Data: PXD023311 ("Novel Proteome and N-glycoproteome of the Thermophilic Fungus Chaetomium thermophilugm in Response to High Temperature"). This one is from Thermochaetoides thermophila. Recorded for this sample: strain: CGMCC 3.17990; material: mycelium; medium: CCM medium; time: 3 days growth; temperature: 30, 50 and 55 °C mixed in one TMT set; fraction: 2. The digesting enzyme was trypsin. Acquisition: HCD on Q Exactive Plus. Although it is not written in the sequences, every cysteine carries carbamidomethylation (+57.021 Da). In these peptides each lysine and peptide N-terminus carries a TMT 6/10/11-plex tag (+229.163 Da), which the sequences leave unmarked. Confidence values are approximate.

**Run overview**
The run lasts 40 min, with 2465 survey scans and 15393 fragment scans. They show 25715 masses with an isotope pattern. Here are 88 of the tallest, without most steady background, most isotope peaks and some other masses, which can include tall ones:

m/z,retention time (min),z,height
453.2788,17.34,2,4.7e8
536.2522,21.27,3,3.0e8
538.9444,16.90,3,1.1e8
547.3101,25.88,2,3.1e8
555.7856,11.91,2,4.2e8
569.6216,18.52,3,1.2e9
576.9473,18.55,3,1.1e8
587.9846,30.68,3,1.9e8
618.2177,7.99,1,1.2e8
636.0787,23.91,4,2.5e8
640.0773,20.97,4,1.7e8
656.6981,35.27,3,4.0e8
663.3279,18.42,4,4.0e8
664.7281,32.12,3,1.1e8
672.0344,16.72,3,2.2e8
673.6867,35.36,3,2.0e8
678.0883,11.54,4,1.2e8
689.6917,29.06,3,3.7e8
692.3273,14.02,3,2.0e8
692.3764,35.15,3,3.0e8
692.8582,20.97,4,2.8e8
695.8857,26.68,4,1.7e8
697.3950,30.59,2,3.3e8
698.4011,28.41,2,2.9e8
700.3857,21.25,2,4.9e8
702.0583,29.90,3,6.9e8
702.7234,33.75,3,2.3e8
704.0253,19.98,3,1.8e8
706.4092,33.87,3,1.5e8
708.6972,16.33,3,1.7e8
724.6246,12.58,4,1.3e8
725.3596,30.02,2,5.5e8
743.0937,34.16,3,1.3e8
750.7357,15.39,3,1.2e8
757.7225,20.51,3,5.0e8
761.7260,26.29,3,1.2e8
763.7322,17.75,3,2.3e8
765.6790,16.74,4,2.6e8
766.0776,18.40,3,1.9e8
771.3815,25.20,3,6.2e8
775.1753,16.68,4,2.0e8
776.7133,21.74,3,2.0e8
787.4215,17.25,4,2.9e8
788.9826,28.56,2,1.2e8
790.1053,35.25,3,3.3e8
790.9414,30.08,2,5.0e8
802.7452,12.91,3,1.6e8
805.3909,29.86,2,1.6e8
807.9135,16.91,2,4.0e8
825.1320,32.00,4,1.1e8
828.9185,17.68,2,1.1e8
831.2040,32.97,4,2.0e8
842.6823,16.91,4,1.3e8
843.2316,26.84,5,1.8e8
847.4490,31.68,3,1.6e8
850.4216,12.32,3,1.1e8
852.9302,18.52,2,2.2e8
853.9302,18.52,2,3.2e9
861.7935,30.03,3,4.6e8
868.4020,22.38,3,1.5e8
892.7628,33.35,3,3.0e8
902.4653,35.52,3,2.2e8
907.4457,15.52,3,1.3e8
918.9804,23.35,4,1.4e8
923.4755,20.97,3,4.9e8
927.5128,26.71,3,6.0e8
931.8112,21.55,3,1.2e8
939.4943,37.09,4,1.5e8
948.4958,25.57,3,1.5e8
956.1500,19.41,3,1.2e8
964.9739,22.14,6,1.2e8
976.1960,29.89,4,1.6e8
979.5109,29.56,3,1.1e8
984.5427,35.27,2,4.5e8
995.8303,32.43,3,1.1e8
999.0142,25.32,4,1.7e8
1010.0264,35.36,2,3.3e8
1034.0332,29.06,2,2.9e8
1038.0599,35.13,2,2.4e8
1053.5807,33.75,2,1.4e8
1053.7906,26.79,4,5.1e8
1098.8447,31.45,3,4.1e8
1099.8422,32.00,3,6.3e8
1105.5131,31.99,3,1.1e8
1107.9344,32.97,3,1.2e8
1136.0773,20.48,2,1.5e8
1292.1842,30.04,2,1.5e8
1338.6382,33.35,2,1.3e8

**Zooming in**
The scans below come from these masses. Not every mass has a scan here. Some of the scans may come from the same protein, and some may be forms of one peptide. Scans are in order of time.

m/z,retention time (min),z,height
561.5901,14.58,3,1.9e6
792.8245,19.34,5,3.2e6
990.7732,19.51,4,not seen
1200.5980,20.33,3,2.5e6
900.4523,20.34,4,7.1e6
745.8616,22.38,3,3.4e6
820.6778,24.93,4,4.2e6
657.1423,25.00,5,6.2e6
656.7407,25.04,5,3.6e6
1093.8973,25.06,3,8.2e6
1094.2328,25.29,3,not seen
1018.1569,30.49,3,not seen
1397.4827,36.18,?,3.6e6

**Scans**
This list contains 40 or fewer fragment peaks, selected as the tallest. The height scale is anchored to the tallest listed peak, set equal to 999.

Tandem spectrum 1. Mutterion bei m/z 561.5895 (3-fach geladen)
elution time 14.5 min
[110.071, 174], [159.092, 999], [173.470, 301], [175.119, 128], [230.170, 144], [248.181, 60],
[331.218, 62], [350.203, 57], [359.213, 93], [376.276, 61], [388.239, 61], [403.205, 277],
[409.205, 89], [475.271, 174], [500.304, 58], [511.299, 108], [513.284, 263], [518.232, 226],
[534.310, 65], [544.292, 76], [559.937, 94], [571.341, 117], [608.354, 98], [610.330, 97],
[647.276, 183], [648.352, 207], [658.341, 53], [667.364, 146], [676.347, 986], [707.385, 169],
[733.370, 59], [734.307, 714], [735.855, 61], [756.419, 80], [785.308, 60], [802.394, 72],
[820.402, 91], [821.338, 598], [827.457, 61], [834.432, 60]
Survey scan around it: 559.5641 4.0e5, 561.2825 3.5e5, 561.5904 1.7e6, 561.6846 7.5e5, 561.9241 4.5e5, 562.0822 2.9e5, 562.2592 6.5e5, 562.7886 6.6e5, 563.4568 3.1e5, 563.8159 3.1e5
Peptide call: TGSSNWSSEDNNR, probability 99%
Source protein: Uncharacterized protein (CTHT_0019780, G0S360, Chaetomium thermophilum)
Matched peaks: Imm-W = 159.092, y1 = 175.119, cleaved tag = 230.170, b1 = 331.218, b2 = 388.239, y3 = 403.205, b3 = 475.271, y4 = 518.232, b4-18 = 544.292, y5 = 647.276, a5 = 648.352, b5-18 = 658.341, b5 = 676.347, y6 = 734.307, y7 = 821.338

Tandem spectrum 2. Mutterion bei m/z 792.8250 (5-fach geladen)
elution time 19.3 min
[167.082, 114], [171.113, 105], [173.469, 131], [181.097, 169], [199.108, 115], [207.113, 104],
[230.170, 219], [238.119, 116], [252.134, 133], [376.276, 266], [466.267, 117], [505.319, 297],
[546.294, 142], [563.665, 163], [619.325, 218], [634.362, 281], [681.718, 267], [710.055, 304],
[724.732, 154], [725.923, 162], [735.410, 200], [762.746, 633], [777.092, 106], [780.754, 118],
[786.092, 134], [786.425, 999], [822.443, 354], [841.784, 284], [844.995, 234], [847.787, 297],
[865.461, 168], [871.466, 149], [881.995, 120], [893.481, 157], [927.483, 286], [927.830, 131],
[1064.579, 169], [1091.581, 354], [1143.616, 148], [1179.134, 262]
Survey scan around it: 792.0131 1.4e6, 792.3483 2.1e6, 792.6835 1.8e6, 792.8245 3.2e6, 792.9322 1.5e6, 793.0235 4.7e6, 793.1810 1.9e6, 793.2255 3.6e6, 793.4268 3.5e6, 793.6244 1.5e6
Peptide call: DNKDTVAEKPAANEN(deam)APSAVSAPTASTEEK, probability 45%; or DNKDTVAEKPAAN(deam)ENAPSAVSAPTASTEEK, probability 40%
Source protein: SAP domain-containing protein (CTHT_0068190, G0SH02, Chaetomium thermophilum)
Matched peaks for the first candidate: int VA = 171.113, int PT-18 = 181.097, int PT = 199.108, cleaved tag = 230.170, y1 = 376.276, b4^2 = 466.267, y2 = 505.319, y8^2 = 546.294, b9^3 = 563.665, y3 = 634.362, y4 = 735.410, b15^3 = 762.746, b16^3 = 786.425, y5 = 822.443, b9^2 = 844.995, b18^3 = 847.787, b19^3 = 871.466, y6 = 893.481, y8 = 1091.581, b15^2 = 1143.616, b16^2 = 1179.134

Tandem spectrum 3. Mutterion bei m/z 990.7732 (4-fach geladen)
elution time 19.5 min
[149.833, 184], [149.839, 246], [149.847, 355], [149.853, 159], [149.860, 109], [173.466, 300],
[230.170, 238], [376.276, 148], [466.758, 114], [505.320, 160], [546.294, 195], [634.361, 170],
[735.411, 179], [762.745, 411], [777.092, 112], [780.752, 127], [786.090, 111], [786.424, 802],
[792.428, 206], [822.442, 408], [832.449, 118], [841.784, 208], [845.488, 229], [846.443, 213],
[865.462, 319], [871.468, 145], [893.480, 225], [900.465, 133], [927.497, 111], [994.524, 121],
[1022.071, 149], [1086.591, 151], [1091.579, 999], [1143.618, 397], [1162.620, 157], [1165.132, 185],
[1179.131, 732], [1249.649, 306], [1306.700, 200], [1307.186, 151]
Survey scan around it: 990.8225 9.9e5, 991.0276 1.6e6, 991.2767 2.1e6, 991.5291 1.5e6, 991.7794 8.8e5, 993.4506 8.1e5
Peptide call: DN(deam)KDTVAEKPAANENAPSAVSAPTASTEEK, probability 90%
Source protein: SAP domain-containing protein (CTHT_0068190, G0SH02, Chaetomium thermophilum)
Matched peaks: cleaved tag = 230.170, y1 = 376.276, b4^2 = 466.758, y2 = 505.320, y8^2 = 546.294, y3 = 634.361, y4 = 735.411, b15^3 = 762.745, b16^3 = 786.424, y5 = 822.442, b9^2 = 845.488, b19^3 = 871.468, y6 = 893.480, y7 = 994.524, b13^2 = 1022.071, b14^2 = 1086.591, y8 = 1091.579, b15^2 = 1143.618, y9 = 1162.620, b16^2 = 1179.131, y10 = 1249.649, b19^2 = 1306.700

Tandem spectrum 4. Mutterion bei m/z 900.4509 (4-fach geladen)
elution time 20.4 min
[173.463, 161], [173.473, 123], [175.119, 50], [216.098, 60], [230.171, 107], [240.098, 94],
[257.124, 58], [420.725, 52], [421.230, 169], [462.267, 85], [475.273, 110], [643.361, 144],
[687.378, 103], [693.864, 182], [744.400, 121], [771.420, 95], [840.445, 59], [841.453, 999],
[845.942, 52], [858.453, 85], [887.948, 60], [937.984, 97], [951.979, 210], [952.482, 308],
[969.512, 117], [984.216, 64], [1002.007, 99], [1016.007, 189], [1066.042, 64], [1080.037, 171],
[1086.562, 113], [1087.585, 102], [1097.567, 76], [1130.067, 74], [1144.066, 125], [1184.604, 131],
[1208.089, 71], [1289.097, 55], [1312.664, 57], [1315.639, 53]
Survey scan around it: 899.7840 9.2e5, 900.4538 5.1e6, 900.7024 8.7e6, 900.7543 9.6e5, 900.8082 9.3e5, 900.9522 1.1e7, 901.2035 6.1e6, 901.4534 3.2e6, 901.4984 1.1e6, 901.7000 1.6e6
Peptide call: TGSPAQSIDSGRPSFGQQQQQSQQPGPQSSLR, probability 99%
Source protein: Putative exocyst complex component sec3 protein (CTHT_0043330, G0S8T7, Chaetomium thermophilum)
Matched peaks: y1 = 175.119, int QS = 216.098, cleaved tag = 230.171, int QQ = 257.124, y8^2 = 421.230, y4 = 462.267, b3 = 475.273, b5 = 643.361, y6 = 687.378, b12^2 = 693.864, y7 = 744.400, b6 = 771.420, b7-18 = 840.445, y8 = 841.453, b7 = 858.453, b16^2 = 887.948, b17^2 = 951.979, y9-17 = 952.482, y9 = 969.512, b18^2 = 1016.007, b19^2 = 1080.037, b9 = 1086.562, y10 = 1097.567, b20^2 = 1144.066, y11 = 1184.604, b21^2 = 1208.089, y12 = 1312.664, b23^2 = 1315.639

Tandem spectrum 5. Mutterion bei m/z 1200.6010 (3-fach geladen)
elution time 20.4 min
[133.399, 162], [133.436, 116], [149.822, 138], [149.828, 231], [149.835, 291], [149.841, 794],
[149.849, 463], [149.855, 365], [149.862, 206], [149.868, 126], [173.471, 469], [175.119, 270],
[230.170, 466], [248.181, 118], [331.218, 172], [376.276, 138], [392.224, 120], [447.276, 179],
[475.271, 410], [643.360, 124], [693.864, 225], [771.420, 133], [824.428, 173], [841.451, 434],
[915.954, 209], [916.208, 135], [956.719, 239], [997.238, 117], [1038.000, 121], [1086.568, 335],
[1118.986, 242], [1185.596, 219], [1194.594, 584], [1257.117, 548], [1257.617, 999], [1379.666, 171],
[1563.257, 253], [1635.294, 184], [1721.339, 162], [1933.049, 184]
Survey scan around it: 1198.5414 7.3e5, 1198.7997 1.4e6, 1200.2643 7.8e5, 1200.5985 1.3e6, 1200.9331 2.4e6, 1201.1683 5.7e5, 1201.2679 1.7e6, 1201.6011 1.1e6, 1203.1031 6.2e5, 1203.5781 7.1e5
Peptide call: TGSPAQSIDSGRPSFGQQQQQSQQPGPQSSLR as its M+1 isotope, probability 85%
Source protein: Putative exocyst complex component sec3 protein (CTHT_0043330, G0S8T7, Chaetomium thermophilum)
Matched peaks: y1 = 175.119, cleaved tag = 230.170, b1 = 331.218, a3 = 447.276, b3 = 475.271, b5 = 643.360, b12^2 = 693.864, b6 = 771.420, y8-17 = 824.428, y8 = 841.451, b9 = 1086.568, precursor-17^3 = 1194.594, y23^2 = 1257.117, y23^2 iso1 = 1257.617, b24^2 = 1379.666

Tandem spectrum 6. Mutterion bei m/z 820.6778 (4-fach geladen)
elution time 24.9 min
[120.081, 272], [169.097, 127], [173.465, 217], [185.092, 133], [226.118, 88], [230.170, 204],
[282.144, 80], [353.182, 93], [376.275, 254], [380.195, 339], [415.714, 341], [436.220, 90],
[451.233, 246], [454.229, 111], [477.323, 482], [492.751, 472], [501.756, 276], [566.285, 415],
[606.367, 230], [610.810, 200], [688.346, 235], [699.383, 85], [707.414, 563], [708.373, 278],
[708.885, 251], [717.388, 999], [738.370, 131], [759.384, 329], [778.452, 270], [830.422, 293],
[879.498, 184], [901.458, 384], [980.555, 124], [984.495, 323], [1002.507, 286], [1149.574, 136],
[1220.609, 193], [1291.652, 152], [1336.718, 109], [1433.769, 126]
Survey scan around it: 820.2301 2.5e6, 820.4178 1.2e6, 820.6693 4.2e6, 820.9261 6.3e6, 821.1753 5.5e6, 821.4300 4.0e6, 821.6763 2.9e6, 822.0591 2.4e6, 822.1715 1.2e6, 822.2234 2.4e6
Peptide call: EGSANAAATFAATTGQPAPPSATTTATETK, probability 99%
Source protein: Translocation protein SEC62 (CTHT_0038490, G0S8L3, Chaetomium thermophilum)
Matched peaks: Imm-F = 120.081, int PA = 169.097, int PS = 185.092, int QP = 226.118, cleaved tag = 230.170, int PPS = 282.144, int APPS = 353.182, y1 = 376.275, int PPSAT = 454.229, y2 = 477.323, y3 = 606.367, b5 = 688.346, y4 = 707.414, y12^2 = 717.388, b6 = 759.384, y5 = 778.452, b7 = 830.422, y6 = 879.498, b8 = 901.458, y7 = 980.555, b9-18 = 984.495, b9 = 1002.507, b10 = 1149.574, b11 = 1220.609, b12 = 1291.652, y11 = 1336.718, y12 = 1433.769

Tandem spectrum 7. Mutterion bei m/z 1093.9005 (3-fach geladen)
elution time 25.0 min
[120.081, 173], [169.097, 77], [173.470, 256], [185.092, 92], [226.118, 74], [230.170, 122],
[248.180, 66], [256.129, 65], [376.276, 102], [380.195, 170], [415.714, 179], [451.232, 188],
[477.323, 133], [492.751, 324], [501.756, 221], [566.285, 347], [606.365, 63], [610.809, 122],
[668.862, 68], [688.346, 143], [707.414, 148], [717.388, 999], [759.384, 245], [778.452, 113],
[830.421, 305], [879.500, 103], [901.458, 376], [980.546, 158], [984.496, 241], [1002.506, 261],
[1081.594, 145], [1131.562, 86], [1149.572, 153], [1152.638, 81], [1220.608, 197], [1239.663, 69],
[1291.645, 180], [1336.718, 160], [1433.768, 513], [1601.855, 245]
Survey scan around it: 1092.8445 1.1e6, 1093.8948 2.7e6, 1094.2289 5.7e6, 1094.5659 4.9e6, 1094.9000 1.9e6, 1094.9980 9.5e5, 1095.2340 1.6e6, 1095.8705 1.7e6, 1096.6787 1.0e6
Same neutral mass as scan 6, in a different charge state and at about the same time. The peaks in common include that scan's y3, y4, y5, y6, y7, y11, y12 and y12^2.
Peptide call: EGSANAAATFAATTGQPAPPSATTTATETK, probability 99%
Source protein: Translocation protein SEC62 (CTHT_0038490, G0S8L3, Chaetomium thermophilum)
Matched peaks: Imm-F = 120.081, int PA = 169.097, int PS = 185.092, int QP = 226.118, cleaved tag = 230.170, int PSA = 256.129, y1 = 376.276, y2 = 477.323, y3 = 606.365, y11^2 = 668.862, b5 = 688.346, y4 = 707.414, y12^2 = 717.388, b6 = 759.384, y5 = 778.452, b7 = 830.421, y6 = 879.500, b8 = 901.458, y7 = 980.546, b9-18 = 984.496, b9 = 1002.506, y8 = 1081.594, b10-18 = 1131.562, b10 = 1149.572, y9 = 1152.638, b11 = 1220.608, y10 = 1239.663, b12 = 1291.645, y11 = 1336.718, y12 = 1433.768, y14 = 1601.855

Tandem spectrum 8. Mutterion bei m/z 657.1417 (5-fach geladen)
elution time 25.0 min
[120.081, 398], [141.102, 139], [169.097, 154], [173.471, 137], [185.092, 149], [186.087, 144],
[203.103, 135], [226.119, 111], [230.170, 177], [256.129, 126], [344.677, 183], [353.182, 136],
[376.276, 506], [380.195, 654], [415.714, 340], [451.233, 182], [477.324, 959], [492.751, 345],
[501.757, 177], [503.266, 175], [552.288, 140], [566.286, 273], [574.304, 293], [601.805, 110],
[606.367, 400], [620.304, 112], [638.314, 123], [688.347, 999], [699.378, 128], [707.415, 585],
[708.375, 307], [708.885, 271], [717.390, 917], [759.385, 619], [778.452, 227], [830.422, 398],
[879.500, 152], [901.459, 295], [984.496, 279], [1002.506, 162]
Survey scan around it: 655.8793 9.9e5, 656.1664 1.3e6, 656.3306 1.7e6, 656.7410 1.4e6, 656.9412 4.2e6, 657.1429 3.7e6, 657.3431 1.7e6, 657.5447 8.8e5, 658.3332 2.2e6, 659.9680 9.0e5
Peptide call: EGSANAAATFAATTGQPAPPSATTTATETK as its M+2 isotope, probability 85%
Source protein: Translocation protein SEC62 (CTHT_0038490, G0S8L3, Chaetomium thermophilum)
Matched peaks: Imm-F = 120.081, int PA-28 = 141.102, int PA = 169.097, int PS = 185.092, int AN = 186.087, int TT = 203.103, int QP = 226.119, cleaved tag = 230.170, int PSA = 256.129, int APPS = 353.182, y1 = 376.276, y2 = 477.324, b3 = 503.266, b4 = 574.304, y3 = 606.367, b5 = 688.347, y4 = 707.415, y12^2 = 717.390, b6 = 759.385, y5 = 778.452, b7 = 830.422, y6 = 879.500, b8 = 901.459, b9-18 = 984.496, b9 = 1002.506

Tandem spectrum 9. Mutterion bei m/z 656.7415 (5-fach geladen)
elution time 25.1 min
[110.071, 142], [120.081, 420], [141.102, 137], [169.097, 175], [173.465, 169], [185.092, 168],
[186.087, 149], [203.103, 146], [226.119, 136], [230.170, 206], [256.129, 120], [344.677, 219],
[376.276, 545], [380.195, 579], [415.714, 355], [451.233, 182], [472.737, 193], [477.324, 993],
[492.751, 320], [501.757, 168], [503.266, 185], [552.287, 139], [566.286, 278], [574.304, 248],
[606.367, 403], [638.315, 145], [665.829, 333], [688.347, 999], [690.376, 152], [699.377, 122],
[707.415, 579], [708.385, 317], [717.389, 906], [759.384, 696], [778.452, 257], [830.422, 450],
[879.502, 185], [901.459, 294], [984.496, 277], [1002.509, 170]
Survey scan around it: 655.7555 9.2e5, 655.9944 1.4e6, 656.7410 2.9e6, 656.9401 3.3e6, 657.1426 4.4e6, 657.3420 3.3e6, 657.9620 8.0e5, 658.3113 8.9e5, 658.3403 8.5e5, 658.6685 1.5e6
The same neutral mass as scan 7, in a different charge state and at about the same time. Shared peaks include that scan's b9, y1, y2, y3, y4, y5, y6 and y12^2.
Peptide call: EGSANAAATFAATTGQPAPPSATTTATETK, probability 90%
Source protein: Translocation protein SEC62 (CTHT_0038490, G0S8L3, Chaetomium thermophilum)
Matched peaks: Imm-F = 120.081, int PA-28 = 141.102, int PA = 169.097, int PS = 185.092, int AN = 186.087, int TT = 203.103, int QP = 226.119, cleaved tag = 230.170, int PSA = 256.129, y1 = 376.276, y2 = 477.324, b3 = 503.266, b4 = 574.304, y3 = 606.367, b5 = 688.347, y4 = 707.415, y12-18^2 = 708.385, y12^2 = 717.389, b6 = 759.384, y5 = 778.452, b7 = 830.422, y6 = 879.502, b8 = 901.459, b9-18 = 984.496, b9 = 1002.509

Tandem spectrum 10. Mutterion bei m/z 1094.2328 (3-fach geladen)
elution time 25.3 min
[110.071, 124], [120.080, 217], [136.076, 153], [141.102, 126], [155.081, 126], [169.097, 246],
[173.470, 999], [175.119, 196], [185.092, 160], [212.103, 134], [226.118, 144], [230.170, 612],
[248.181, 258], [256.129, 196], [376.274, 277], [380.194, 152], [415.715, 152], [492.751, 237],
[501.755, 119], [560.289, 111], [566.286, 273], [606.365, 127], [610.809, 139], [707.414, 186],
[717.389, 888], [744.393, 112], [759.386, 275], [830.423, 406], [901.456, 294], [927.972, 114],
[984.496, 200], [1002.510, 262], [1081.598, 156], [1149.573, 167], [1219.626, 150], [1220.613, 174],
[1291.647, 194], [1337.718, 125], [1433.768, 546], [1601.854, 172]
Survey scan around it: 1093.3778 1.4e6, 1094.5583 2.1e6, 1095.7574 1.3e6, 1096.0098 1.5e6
Peptide call: EGSANAAATFAATTGQPAPPSATTTATETK as its M+1 isotope, probability 90%
Source protein: Translocation protein SEC62 (CTHT_0038490, G0S8L3, Chaetomium thermophilum)
Matched peaks: Imm-F = 120.080, int PA-28 = 141.102, int PA = 169.097, int PS = 185.092, int QP = 226.118, cleaved tag = 230.170, int PSA = 256.129, y1 = 376.274, y3 = 606.365, y4 = 707.414, y12^2 = 717.389, y13-17^2 = 744.393, b6 = 759.386, b7 = 830.423, b8 = 901.456, b9-18 = 984.496, b9 = 1002.510, y8 = 1081.598, b10 = 1149.573, b11 = 1220.613, b12 = 1291.647, y12 = 1433.768, y14 = 1601.854

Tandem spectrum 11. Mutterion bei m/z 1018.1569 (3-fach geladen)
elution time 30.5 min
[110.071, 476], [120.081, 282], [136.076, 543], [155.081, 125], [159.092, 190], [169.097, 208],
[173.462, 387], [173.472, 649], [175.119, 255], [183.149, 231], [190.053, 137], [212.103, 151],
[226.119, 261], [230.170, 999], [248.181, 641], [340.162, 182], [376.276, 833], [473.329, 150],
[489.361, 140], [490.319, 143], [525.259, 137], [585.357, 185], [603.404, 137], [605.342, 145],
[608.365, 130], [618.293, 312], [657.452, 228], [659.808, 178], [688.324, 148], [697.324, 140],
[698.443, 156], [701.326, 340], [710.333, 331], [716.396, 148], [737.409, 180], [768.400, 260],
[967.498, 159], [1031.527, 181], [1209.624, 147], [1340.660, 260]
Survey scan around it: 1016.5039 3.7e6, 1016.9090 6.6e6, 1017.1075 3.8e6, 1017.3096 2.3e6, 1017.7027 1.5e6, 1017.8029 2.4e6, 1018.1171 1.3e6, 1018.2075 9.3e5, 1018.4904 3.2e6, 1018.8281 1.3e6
Peptide call: MMIYHGSADTTIYPQN(deam)FN(deam)ETMK, probability 35%; or MMIYHGSADTTIYPQN(deam)FNETMK as its M+1 isotope, probability 20%; or MMIYHGSADTTIYPQ(deam)NFN(deam)ETMK, probability 15%; or MMIYHGSADTTIYPQ(deam)NFNETMK as its M+1 isotope, probability 5%
Source protein: Carboxylic ester hydrolase (CTHT_0055310, G0SBZ2, Chaetomium thermophilum), if the peptide is right
Matched peaks for the first candidate: Imm-H = 110.071, Imm-F = 120.081, Imm-Y = 136.076, cleaved tag = 230.170, y1 = 376.276, b7^2 = 525.259, b3 = 605.342, y3 = 608.365, b9^2 = 618.293, b10-18^2 = 659.808, b11-18^2 = 710.333, y4 = 737.409, b4 = 768.400

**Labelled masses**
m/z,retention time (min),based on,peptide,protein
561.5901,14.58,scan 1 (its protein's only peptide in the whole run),TGSSNWSSEDNNR,Uncharacterized protein (G0S360) (rests on one peptide)
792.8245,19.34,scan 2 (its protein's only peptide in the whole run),DNKDTVAEKPAANEN(deam)APSAVSAPTASTEEK (site uncertain),SAP domain-containing protein (G0SH02) (rests on one peptide)
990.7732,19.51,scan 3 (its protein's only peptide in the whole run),DN(deam)KDTVAEKPAANENAPSAVSAPTASTEEK,SAP domain-containing protein (G0SH02) (rests on one peptide)
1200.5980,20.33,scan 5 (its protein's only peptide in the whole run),TGSPAQSIDSGRPSFGQQQQQSQQPGPQSSLR as its M+1 isotope,Putative exocyst complex component sec3 protein (G0S8T7) (rests on one peptide)
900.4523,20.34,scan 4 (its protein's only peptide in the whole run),TGSPAQSIDSGRPSFGQQQQQSQQPGPQSSLR,Putative exocyst complex component sec3 protein (G0S8T7) (rests on one peptide)
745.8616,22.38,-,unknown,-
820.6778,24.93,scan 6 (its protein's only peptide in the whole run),EGSANAAATFAATTGQPAPPSATTTATETK,Translocation protein SEC62 (G0S8L3) (rests on one peptide)
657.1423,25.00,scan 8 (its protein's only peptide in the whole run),EGSANAAATFAATTGQPAPPSATTTATETK as its M+2 isotope,Translocation protein SEC62 (G0S8L3) (rests on one peptide)
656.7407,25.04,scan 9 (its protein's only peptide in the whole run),EGSANAAATFAATTGQPAPPSATTTATETK,Translocation protein SEC62 (G0S8L3) (rests on one peptide)
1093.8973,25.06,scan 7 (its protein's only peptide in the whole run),EGSANAAATFAATTGQPAPPSATTTATETK,Translocation protein SEC62 (G0S8L3) (rests on one peptide)
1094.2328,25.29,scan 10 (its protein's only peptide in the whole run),EGSANAAATFAATTGQPAPPSATTTATETK as its M+1 isotope,Translocation protein SEC62 (G0S8L3) (rests on one peptide)
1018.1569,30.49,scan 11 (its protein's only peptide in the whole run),MMIYHGSADTTIYPQN(deam)FN(deam)ETMK (only a guess),"Carboxylic ester hydrolase (G0SBZ2), if the peptide is right (rests on one peptide)"
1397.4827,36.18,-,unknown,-